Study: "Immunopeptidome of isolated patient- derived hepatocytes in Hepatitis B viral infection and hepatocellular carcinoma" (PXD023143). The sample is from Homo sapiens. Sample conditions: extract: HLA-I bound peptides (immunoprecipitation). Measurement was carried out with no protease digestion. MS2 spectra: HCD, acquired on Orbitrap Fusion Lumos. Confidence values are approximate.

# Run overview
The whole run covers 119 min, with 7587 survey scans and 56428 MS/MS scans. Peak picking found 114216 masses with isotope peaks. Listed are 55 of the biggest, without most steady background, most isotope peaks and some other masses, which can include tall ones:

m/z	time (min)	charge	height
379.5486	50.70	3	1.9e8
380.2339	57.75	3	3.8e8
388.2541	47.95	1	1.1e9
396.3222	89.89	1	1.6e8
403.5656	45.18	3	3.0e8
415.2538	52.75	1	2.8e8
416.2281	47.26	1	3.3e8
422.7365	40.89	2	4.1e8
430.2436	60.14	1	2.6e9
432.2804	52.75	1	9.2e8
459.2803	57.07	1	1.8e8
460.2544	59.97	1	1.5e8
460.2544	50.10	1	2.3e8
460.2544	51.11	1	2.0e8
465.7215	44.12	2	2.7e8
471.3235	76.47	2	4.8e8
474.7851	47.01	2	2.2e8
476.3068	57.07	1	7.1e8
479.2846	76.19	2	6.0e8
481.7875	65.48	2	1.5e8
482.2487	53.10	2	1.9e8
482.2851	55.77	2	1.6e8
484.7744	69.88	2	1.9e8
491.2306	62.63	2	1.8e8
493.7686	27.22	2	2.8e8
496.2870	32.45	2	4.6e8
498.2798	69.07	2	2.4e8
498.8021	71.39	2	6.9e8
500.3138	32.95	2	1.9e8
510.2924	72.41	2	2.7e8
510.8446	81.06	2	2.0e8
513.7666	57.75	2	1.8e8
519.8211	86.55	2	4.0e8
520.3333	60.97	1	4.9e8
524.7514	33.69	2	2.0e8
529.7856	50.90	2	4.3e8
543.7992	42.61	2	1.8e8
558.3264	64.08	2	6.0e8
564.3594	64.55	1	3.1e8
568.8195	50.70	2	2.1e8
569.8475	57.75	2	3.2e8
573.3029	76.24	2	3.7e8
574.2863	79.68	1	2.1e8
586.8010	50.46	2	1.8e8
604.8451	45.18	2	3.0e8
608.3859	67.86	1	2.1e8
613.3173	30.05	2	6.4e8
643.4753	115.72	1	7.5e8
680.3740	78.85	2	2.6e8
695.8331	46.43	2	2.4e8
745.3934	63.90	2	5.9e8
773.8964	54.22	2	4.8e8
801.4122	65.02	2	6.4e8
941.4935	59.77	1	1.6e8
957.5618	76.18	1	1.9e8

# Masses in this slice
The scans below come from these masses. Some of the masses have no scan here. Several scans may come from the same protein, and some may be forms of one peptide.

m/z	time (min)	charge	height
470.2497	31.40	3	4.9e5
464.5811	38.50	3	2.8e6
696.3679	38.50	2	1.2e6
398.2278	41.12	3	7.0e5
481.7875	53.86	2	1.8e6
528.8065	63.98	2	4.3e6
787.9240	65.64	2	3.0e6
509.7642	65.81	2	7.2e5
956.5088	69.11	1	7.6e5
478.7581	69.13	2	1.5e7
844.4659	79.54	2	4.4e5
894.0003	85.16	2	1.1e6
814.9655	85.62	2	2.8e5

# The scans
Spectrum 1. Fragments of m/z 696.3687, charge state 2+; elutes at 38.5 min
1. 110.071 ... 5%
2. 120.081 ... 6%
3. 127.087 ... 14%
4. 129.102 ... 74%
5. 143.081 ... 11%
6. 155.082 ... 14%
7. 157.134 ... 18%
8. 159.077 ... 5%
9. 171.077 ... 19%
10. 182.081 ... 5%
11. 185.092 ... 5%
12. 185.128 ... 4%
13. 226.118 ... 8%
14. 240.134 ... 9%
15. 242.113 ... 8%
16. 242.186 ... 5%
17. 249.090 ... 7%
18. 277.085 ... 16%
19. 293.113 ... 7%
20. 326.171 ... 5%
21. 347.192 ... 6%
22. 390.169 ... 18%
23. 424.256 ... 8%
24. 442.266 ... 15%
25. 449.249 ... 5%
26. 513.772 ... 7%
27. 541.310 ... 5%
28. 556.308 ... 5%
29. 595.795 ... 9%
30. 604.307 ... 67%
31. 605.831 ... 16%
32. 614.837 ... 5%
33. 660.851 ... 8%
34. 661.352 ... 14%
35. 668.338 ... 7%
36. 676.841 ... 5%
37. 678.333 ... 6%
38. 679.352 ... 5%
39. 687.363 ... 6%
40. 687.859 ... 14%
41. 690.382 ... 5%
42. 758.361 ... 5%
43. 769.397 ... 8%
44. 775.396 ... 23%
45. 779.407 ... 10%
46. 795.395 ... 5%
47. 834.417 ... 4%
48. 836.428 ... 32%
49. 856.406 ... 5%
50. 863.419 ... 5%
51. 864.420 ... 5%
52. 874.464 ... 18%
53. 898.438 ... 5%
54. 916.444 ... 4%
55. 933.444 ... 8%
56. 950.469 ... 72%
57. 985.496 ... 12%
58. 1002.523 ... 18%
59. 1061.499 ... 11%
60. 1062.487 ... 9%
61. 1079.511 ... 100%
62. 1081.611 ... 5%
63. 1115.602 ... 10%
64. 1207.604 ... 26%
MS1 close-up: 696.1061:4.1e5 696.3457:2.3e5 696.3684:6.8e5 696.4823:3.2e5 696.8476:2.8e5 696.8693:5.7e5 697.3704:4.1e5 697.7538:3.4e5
Sequence: ALKENGGARLAEY
Estimated confidence: 0.99
Peak identities: 157.134 [a2]; 182.081 [y1]; 185.128 [b2]; 242.186 [LK internal]; 293.113 [y2-H2O]; 424.256 [b4-H2O]; 442.266 [b4]; 449.249 [b9++]; 541.310 [b11++]; 556.308 [b5]; 595.795 [y11-NH3++]; 604.307 [y11++]; 605.831 [b12++]; 660.851 [y12++]; 687.363 [prec-H2O++]; 687.859 [prec-NH3++]; 779.407 [y7]; 836.428 [y8]; 933.444 [y9-NH3]; 950.469 [y9]; 1061.499 [y10-H2O]; 1062.487 [y10-NH3]; 1079.511 [y10]; 1081.611 [b11]; 1207.604 [y11]

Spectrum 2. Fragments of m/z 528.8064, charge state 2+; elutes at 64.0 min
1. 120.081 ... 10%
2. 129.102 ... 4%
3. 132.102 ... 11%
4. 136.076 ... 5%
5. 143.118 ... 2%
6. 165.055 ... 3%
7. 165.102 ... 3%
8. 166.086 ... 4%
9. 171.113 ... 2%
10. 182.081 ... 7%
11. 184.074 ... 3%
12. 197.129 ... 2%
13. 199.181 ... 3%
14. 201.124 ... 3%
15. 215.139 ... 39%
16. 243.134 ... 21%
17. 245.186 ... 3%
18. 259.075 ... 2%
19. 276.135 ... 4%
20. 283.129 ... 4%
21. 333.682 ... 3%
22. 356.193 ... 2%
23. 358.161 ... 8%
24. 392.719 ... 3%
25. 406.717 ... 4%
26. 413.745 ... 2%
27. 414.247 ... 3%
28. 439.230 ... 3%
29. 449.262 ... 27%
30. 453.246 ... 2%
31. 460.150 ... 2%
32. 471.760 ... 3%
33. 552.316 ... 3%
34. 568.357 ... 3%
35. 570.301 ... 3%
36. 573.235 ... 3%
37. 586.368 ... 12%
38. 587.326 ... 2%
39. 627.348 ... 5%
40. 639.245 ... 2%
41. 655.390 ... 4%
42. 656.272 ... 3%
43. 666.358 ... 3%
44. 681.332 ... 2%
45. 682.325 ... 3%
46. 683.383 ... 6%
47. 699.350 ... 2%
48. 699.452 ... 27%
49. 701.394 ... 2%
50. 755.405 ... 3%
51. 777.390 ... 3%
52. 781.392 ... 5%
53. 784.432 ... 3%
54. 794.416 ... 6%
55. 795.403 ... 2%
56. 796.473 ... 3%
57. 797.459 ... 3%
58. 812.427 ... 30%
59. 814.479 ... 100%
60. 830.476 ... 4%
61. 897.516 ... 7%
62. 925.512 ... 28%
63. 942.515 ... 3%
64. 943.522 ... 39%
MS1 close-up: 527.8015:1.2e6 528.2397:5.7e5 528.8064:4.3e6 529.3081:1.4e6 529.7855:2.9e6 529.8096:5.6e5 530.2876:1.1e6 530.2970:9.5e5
Sequence: LEDLRQGLL
Estimated confidence: 0.99
Peak identities: 132.102 [y1]; 143.118 [GL-CO internal]; 171.113 [GL internal]; 215.139 [a2]; 243.134 [b2]; 245.186 [y2]; 358.161 [b3]; 406.717 [b7++]; 586.368 [y5]; 627.348 [b5]; 699.452 [y6]; 755.405 [b6]; 784.432 [a7]; 794.416 [b7-H2O]; 795.403 [b7-NH3]; 796.473 [y7-H2O]; 797.459 [y7-NH3]; 812.427 [b7]; 814.479 [y7]; 897.516 [a8]; 925.512 [b8]; 943.522 [y8]
Further peaks fit a co-eluting peptide: QQVPVNQVF, charge 2, m/z 529.79; its peaks: 166.086 [y1]; 356.193 [b3]; 453.246 [b4]; 552.316 [b5]; 666.358 [b6]

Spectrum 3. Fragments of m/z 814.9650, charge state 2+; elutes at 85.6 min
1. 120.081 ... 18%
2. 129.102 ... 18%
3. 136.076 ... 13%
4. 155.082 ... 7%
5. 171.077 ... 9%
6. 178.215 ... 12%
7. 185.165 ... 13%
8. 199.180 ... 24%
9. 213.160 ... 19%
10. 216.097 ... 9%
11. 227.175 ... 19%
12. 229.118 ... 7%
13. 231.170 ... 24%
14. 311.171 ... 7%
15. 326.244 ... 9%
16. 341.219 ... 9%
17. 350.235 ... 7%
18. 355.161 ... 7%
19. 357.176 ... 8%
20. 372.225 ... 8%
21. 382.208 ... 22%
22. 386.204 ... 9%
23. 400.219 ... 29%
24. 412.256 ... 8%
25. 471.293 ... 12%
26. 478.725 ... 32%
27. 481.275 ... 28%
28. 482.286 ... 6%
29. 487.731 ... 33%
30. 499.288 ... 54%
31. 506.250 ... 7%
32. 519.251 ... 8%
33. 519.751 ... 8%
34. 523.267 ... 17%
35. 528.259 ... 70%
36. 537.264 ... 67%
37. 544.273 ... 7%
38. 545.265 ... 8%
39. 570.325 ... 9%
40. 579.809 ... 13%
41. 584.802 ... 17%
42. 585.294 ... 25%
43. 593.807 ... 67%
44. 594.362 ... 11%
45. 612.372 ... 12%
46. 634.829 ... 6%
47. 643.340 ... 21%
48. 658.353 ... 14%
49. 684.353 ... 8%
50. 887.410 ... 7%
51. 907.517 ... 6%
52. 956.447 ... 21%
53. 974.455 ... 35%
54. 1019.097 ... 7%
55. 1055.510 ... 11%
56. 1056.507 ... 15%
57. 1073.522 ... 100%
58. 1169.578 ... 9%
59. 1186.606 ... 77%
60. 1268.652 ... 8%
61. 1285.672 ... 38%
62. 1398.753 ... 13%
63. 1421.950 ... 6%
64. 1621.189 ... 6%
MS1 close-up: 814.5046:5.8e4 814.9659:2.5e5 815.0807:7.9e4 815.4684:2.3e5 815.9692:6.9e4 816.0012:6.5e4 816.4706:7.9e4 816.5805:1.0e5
Sequence: SGASGGKIDNSVLVLIV
Estimated confidence: 0.99
Peak identities: 199.180 [LI-CO internal]; 213.160 [y2-H2O]; 216.097 [b3]; 227.175 [LI internal]; 229.118 [ID internal]; 231.170 [y2]; 326.244 [y3-H2O]; 478.725 [b11-H2O++]; 487.731 [b11++]; 528.259 [b12-H2O++]; 537.264 [b12++]; 545.265 [b7]; 584.802 [b13-H2O++]; 585.294 [b13-NH3++]; 593.807 [b13++]; 634.829 [b14-NH3++]; 643.340 [b14++]; 658.353 [b8]; 956.447 [b11-H2O]; 974.455 [b11]; 1055.510 [b12-H2O]; 1056.507 [b12-H2O isotope]; 1073.522 [b12]; 1169.578 [b13-NH3]; 1186.606 [b13]; 1268.652 [b14-NH3]; 1285.672 [b14]; 1398.753 [b15]

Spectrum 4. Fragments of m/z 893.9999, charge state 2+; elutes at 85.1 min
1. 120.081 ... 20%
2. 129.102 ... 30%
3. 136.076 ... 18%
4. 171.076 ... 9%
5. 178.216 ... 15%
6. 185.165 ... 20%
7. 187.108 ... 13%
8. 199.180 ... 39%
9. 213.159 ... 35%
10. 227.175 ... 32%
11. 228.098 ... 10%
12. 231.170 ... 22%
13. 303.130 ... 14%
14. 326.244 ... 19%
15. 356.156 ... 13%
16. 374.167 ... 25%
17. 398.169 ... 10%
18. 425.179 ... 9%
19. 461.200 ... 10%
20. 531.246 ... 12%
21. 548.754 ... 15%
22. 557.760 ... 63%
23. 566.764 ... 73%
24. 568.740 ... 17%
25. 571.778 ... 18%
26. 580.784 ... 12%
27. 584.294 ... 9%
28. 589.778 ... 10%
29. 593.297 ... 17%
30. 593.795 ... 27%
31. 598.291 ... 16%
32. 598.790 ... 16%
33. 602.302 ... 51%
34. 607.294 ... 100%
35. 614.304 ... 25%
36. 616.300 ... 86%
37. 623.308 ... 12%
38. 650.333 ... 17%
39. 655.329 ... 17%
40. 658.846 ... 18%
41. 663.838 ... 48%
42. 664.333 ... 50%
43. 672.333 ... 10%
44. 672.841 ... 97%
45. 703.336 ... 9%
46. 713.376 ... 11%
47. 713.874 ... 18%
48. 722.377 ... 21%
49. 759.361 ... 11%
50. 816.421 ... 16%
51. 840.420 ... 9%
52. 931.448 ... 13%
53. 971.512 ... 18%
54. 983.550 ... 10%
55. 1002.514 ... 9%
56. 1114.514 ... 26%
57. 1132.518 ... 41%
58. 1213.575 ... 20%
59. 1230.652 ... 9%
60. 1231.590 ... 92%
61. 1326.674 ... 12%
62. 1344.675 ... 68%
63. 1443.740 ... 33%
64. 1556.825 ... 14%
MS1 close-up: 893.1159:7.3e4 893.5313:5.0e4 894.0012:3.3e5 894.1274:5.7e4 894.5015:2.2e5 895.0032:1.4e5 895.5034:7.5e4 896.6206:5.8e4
Compared with scan 3, this peptide measures about 158.07 Da heavier. The peaks in common include scan 3's y2. Moved by the same mass, divided by the ion's charge: that scan's b3 to 374.167 (b5 here), b7 to 703.336 (b9 here), b8 to 816.421 (b10 here), b11 to 1132.518 (b13 here), b11++ to 566.764 (b13++ here).
Sequence: ASSGASGGKIDNSVLVLIV
Estimated confidence: 0.99
Peak identities: 187.108 [SV internal]; 199.180 [LI-CO internal]; 213.159 [y2-H2O]; 227.175 [LI internal]; 228.098 [b3-H2O]; 231.170 [y2]; 303.130 [b4]; 326.244 [y3-H2O]; 356.156 [b5-H2O]; 374.167 [b5]; 461.200 [b6]; 557.760 [b13-H2O++]; 566.764 [b13++]; 607.294 [b14-H2O++]; 616.300 [b14++]; 663.838 [b15-H2O++]; 664.333 [b15-NH3++]; 672.841 [b15++]; 703.336 [b9]; 713.376 [b16-H2O++]; 713.874 [b16-H2O++ isotope]; 722.377 [b16++]; 816.421 [b10]; 931.448 [b11]; 1114.514 [b13-H2O]; 1132.518 [b13]; 1213.575 [b14-H2O]; 1231.590 [b14]; 1326.674 [b15-H2O]; 1344.675 [b15]; 1443.740 [b16]; 1556.825 [b17]

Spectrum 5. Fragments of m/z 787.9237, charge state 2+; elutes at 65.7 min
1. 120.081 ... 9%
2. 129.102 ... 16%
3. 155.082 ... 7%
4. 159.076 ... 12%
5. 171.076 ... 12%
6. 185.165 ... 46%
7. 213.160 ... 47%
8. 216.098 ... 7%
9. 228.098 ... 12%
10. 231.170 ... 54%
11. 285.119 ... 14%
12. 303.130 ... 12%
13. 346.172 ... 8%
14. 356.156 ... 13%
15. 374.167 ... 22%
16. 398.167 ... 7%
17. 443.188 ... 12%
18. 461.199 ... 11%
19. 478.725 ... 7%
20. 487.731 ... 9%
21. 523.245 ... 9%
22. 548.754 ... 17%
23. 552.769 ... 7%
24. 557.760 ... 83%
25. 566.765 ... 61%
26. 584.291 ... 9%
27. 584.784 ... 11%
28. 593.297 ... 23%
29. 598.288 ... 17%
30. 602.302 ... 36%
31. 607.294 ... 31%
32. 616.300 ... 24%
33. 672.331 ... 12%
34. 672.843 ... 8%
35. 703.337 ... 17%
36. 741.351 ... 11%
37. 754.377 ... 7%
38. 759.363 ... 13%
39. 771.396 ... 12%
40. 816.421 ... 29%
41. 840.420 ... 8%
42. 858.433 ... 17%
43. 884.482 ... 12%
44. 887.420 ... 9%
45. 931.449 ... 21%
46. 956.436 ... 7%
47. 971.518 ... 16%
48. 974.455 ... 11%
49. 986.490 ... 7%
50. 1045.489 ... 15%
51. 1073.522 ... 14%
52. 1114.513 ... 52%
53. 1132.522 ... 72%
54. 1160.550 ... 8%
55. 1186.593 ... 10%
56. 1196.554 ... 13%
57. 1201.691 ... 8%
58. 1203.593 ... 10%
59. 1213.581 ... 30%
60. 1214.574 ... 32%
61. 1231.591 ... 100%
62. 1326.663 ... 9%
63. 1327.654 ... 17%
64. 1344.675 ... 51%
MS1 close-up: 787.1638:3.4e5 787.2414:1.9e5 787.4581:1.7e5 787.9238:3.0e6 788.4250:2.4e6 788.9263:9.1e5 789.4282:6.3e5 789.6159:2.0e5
Relative to scan 4, this peptide measures about 212.15 Da lighter. Recurring here: that scan's b10, b11, b13, b13++, b14, b14++, b15 and b15++.
Sequence: ASSGASGGKIDNSVLVL
Estimated confidence: 0.99
Peak identities: 159.076 [b2]; 213.160 [y2-H2O]; 216.098 [SGA internal]; 228.098 [b3-H2O]; 231.170 [y2]; 285.119 [b4-H2O]; 303.130 [b4]; 346.172 [a5]; 356.156 [b5-H2O]; 374.167 [b5]; 443.188 [b6-H2O]; 461.199 [b6]; 523.245 [b12++]; 557.760 [b13-H2O++]; 566.765 [b13++]; 607.294 [b14-H2O++]; 616.300 [b14++]; 672.843 [b15++]; 703.337 [b9]; 816.421 [b10]; 931.449 [b11]; 1045.489 [b12]; 1114.513 [b13-H2O]; 1132.522 [b13]; 1203.593 [a14]; 1213.581 [b14-H2O]; 1214.574 [b14-NH3]; 1231.591 [b14]; 1326.663 [b15-H2O]; 1327.654 [b15-NH3]; 1344.675 [b15]

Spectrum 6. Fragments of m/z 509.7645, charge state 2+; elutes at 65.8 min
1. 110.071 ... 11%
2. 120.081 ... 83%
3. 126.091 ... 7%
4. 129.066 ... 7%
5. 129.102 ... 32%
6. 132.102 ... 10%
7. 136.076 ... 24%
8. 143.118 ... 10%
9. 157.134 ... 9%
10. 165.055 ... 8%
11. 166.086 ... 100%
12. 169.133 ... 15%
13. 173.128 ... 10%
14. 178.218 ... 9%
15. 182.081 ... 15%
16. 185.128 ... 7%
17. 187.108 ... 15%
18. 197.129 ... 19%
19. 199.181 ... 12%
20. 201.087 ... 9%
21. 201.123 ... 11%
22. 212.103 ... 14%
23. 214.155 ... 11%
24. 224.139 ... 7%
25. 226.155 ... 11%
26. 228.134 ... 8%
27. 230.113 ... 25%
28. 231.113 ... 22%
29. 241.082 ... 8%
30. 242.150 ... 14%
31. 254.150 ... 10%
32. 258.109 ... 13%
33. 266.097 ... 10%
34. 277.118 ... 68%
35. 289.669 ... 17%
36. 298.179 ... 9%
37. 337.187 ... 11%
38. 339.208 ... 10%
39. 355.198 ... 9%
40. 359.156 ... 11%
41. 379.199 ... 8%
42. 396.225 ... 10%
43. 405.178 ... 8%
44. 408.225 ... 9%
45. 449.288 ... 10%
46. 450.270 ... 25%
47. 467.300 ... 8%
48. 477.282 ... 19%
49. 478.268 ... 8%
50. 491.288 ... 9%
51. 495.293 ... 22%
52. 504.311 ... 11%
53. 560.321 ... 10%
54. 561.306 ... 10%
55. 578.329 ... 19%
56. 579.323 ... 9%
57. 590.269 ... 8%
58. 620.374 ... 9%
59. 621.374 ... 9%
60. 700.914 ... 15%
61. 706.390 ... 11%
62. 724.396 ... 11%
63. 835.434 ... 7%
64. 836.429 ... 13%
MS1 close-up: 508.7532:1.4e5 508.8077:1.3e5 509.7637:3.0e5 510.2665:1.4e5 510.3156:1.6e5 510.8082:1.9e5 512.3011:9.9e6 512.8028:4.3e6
Sequence: QLGPVTQEF
Estimated confidence: 0.99
Peak identities: 120.081 [imm(F)]; 166.086 [y1]; 169.133 [PV-CO internal]; 173.128 [VT-CO internal]; 197.129 [PV internal]; 201.123 [VT internal]; 212.103 [TQ-H2O internal]; 214.155 [a2]; 224.139 [b2-H2O]; 230.113 [TQ internal]; 242.150 [b2]; 254.150 [GPV internal]; 258.109 [QE internal]; 277.118 [y2-H2O]; 298.179 [PVT internal]; 355.198 [GPVT internal]; 359.156 [TQE internal]; 379.199 [b4-NH3]; 396.225 [b4]; 405.178 [y3-H2O]; 467.300 [a5]; 477.282 [b5-H2O]; 478.268 [b5-NH3]; 495.293 [b5]; 578.329 [b6-H2O]; 706.390 [b7-H2O]; 724.396 [b7]; 835.434 [b8-H2O]

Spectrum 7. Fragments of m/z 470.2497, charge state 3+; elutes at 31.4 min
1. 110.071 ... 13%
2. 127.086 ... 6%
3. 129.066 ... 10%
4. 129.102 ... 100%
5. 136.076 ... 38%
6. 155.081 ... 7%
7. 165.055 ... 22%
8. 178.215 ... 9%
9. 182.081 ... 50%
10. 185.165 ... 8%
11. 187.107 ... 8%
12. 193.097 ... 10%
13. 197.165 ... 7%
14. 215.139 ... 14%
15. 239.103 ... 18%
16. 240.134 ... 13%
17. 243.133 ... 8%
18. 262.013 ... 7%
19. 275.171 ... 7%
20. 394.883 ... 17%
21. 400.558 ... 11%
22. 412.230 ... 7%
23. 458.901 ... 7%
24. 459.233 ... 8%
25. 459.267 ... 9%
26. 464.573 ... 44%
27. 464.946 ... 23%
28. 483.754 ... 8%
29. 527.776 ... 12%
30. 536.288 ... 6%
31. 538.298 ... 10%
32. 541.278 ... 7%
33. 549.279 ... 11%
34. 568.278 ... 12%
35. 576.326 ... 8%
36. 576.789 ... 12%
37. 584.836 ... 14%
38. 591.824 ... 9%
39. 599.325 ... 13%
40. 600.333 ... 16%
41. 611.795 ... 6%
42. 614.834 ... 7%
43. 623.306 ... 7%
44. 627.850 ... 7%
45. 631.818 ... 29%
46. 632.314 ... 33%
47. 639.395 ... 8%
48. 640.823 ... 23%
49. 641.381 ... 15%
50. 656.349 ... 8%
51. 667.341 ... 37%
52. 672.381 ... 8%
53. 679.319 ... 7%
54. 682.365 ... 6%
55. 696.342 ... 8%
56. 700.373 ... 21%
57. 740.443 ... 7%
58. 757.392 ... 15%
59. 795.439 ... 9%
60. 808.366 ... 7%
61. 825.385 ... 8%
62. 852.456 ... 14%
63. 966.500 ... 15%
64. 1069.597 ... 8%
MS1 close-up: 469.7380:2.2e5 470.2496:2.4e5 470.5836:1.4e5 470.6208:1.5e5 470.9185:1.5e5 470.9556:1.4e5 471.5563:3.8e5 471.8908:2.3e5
Sequence: KQWNGKERSIY
Estimated confidence: 0.99
Peak identities: 136.076 [imm(Y)]; 182.081 [y1]; 240.134 [b2-NH3]; 464.573 [prec-NH3+++]; 483.754 [y8++]; 538.298 [y4]; 549.279 [b9-NH3++]; 568.278 [y9-NH3++]; 576.789 [y9++]; 631.818 [y10-H2O++]; 632.314 [y10-NH3++]; 640.823 [y10++]; 667.341 [y5]; 795.439 [y6]; 852.456 [y7]; 966.500 [y8]

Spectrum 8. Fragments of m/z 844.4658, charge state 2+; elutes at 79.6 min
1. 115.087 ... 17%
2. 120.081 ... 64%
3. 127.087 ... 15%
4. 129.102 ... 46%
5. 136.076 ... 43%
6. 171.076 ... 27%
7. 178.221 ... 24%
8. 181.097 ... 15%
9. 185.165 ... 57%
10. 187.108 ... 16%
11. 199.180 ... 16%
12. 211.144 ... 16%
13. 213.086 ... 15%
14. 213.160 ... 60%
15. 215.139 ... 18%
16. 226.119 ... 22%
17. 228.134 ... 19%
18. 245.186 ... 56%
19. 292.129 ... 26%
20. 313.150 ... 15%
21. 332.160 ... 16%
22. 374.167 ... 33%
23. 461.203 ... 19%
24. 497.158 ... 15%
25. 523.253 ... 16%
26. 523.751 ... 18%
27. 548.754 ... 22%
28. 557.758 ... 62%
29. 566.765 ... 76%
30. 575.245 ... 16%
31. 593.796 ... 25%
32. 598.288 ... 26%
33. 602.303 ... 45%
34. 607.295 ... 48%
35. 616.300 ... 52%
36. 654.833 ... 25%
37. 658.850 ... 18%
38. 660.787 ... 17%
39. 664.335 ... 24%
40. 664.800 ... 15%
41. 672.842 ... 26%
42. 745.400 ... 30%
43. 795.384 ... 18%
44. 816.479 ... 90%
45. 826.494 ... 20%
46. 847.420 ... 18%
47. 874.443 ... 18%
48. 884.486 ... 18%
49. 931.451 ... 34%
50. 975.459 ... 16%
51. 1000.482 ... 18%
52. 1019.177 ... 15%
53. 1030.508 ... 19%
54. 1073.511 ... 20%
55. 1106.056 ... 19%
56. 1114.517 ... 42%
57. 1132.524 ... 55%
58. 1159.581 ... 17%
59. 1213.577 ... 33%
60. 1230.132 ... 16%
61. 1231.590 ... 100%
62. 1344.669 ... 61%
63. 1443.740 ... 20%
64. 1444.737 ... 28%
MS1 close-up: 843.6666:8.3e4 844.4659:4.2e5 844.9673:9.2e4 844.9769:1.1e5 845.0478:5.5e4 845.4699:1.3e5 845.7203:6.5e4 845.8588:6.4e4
Compared with scan 4, this peptide measures about 99.07 Da lighter. Recurring here: that scan's b11, b13, b13++, b14, b14++, b15, b15++ and b16.
Sequence: ASSGASGGKIDNSVLVLI
Estimated confidence: 0.99
Peak identities: 185.165 [VL-CO internal]; 187.108 [SV internal]; 213.160 [VL internal]; 245.186 [y2]; 374.167 [b5]; 461.203 [b6]; 523.253 [b12++]; 523.751 [b12++ isotope]; 557.758 [b13-H2O++]; 566.765 [b13++]; 575.245 [b8]; 607.295 [b14-H2O++]; 616.300 [b14++]; 672.842 [b15++]; 931.451 [b11]; 1114.517 [b13-H2O]; 1132.524 [b13]; 1213.577 [b14-H2O]; 1231.590 [b14]; 1344.669 [b15]; 1443.740 [b16]; 1444.737 [b16 isotope]

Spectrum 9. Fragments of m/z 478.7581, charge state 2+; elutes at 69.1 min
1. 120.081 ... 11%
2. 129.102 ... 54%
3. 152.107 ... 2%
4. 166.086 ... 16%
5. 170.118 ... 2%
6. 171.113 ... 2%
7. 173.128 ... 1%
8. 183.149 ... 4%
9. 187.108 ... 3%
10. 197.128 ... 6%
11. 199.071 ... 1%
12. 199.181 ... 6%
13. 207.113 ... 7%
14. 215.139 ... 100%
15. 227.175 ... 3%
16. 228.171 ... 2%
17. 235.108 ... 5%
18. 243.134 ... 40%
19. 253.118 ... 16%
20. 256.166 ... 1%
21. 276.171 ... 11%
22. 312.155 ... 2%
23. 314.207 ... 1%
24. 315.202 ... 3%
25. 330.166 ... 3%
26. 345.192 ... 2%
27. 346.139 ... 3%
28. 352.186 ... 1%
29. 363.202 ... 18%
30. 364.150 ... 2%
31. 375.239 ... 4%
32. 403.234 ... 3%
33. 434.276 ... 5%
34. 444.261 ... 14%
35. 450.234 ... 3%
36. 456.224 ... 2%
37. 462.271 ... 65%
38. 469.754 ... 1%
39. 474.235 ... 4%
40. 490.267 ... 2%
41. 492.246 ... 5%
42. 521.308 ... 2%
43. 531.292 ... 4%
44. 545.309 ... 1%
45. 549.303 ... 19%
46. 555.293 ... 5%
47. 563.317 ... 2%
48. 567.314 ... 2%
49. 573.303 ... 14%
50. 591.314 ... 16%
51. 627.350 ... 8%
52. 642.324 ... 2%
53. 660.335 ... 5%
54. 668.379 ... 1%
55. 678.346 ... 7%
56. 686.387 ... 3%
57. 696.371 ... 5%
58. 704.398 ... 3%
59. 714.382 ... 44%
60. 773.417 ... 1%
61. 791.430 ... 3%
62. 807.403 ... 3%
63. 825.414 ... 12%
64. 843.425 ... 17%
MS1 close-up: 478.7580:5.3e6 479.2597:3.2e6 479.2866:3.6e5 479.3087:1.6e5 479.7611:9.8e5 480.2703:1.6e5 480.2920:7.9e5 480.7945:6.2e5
Sequence: LESFKVSF
Estimated confidence: 0.99
Peak identities: 120.081 [imm(F)]; 166.086 [y1]; 187.108 [VS internal]; 215.139 [a2]; 228.171 [KV internal]; 235.108 [y2-H2O]; 243.134 [b2]; 253.118 [y2]; 276.171 [FK internal]; 312.155 [b3-H2O]; 315.202 [KVS internal]; 330.166 [b3]; 345.192 [SFK-H2O internal]; 346.139 [ESF-H2O internal]; 352.186 [y3]; 363.202 [SFK internal]; 364.150 [ESF internal]; 375.239 [FKV internal]; 462.271 [y4-H2O]; 469.754 [prec-H2O++]; 492.246 [ESFK internal]; 627.350 [y5]; 686.387 [b6-H2O]; 696.371 [y6-H2O]; 704.398 [b6]; 714.382 [y6]; 773.417 [b7-H2O]; 791.430 [b7]; 825.414 [y7-H2O]; 843.425 [y7]

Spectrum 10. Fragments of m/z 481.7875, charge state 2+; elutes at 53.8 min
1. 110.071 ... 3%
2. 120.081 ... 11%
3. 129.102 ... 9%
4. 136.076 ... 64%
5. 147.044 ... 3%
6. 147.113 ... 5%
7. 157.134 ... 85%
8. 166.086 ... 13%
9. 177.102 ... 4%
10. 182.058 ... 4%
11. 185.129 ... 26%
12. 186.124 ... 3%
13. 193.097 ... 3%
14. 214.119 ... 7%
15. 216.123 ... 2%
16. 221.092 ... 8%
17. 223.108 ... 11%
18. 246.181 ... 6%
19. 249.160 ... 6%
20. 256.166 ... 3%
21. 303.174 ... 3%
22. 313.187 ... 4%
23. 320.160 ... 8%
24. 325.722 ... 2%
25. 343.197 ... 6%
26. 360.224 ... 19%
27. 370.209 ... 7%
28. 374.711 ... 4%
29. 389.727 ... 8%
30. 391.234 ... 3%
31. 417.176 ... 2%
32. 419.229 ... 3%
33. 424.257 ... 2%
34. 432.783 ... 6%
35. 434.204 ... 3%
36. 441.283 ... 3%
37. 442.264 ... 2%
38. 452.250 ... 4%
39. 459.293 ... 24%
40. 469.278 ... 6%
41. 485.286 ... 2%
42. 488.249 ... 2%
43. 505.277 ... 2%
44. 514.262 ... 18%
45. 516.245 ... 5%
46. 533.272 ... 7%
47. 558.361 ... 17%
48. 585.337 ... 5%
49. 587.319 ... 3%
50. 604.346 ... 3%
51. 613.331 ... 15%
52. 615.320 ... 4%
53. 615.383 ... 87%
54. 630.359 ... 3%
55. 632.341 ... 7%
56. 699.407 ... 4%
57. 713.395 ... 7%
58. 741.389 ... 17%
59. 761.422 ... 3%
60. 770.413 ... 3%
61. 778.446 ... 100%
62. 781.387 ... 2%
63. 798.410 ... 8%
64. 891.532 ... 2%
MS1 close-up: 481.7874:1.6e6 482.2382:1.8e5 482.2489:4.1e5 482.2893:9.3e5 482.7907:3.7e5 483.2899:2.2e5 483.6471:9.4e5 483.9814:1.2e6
Sequence: ALYGVVNVK
Estimated confidence: 0.99
Peak identities: 129.102 [y1-H2O]; 136.076 [imm(Y)]; 147.113 [y1]; 157.134 [a2]; 185.129 [b2]; 186.124 [VN-CO internal]; 193.097 [YG-CO internal]; 214.119 [VN internal]; 221.092 [YG internal]; 246.181 [y2]; 256.166 [GVV internal]; 313.187 [VVN internal]; 320.160 [YGV internal]; 343.197 [y3-NH3]; 360.224 [y3]; 370.209 [GVVN internal]; 389.727 [y7++]; 419.229 [YGVV internal]; 441.283 [y4-H2O]; 442.264 [y4-NH3]; 459.293 [y4]; 558.361 [y5]; 585.337 [b6-H2O]; 615.383 [y6]; 761.422 [y7-NH3]; 778.446 [y7]; 891.532 [y8]

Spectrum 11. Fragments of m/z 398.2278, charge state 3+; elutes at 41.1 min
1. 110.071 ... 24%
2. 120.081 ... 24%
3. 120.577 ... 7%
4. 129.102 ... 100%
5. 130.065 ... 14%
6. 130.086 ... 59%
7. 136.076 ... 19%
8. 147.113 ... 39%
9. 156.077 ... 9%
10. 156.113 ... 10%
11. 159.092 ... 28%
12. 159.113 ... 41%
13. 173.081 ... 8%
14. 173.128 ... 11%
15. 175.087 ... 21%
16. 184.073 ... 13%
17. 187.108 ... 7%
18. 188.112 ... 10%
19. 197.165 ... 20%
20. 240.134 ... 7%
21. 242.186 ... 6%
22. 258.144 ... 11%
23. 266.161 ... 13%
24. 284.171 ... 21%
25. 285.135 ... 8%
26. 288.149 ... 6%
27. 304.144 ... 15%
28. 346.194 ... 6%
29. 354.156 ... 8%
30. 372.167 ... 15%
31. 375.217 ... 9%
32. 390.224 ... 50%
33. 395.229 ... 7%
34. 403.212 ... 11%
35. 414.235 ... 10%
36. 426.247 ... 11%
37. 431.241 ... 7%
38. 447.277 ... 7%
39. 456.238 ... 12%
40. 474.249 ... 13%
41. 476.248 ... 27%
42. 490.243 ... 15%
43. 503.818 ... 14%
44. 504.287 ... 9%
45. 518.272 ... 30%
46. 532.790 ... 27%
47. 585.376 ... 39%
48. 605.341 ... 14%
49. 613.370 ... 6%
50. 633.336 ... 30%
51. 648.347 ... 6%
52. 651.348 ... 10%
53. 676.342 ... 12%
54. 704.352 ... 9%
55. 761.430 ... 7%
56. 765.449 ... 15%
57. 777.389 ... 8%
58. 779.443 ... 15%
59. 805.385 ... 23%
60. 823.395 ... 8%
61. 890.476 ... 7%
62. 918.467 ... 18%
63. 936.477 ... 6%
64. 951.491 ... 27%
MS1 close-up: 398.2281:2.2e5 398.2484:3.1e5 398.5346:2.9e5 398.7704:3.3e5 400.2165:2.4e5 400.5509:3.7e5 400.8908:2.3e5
Sequence: KIGDFRSLEK
Estimated confidence: 0.90
Peak identities: 120.081 [imm(F)]; 129.102 [y1-H2O]; 130.086 [y1-NH3]; 147.113 [y1]; 242.186 [b2]; 258.144 [y2-H2O]; 390.224 [y6++]; 414.235 [b4]; 476.248 [y8++]; 532.790 [y9++]; 761.430 [y6-H2O]; 779.443 [y6]; 951.491 [y8]
Further peaks fit a co-eluting peptide: RM[Oxidation]VSWSFHK, charge 3, m/z 398.53; its peaks: 284.171 [y2]; 304.144 [b2]; 403.212 [b3]; 431.241 [y3]; 490.243 [b4]; 518.272 [y4]; 704.352 [y5]

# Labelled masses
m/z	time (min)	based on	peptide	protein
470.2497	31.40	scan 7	KQWNGKERSIY	AIFM1
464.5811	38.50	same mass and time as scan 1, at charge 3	ALKENGGARLAEY	APOA1
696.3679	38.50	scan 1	ALKENGGARLAEY	APOA1
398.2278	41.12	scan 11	KIGDFRSLEK	AIFM1
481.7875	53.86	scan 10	ALYGVVNVK	FBXO21
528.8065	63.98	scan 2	LEDLRQGLL	APOA1
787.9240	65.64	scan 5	ASSGASGGKIDNSVLVL	AIFM1
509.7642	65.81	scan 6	QLGPVTQEF	APOA1
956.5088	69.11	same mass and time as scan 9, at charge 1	LESFKVSF	APOA1
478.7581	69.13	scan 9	LESFKVSF	APOA1
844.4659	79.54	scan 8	ASSGASGGKIDNSVLVLI	AIFM1
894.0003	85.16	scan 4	ASSGASGGKIDNSVLVLIV	AIFM1
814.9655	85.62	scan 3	SGASGGKIDNSVLVLIV	AIFM1

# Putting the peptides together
- Scans 1, 2, 6 and 9: 4 peptides of Apolipoprotein A-I (APOA1, P02647). These scans cover residues 87-95, 204-216, 235-243 and 246-253 of its 267 residues.
- Scans 3, 4, 5, 7, 8 and 11: 6 peptides of Apoptosis-inducing factor 1, mitochondrial (AIFM1, O95831). These scans cover residues 55-73, 194-204 and 286-295 of its 613 residues.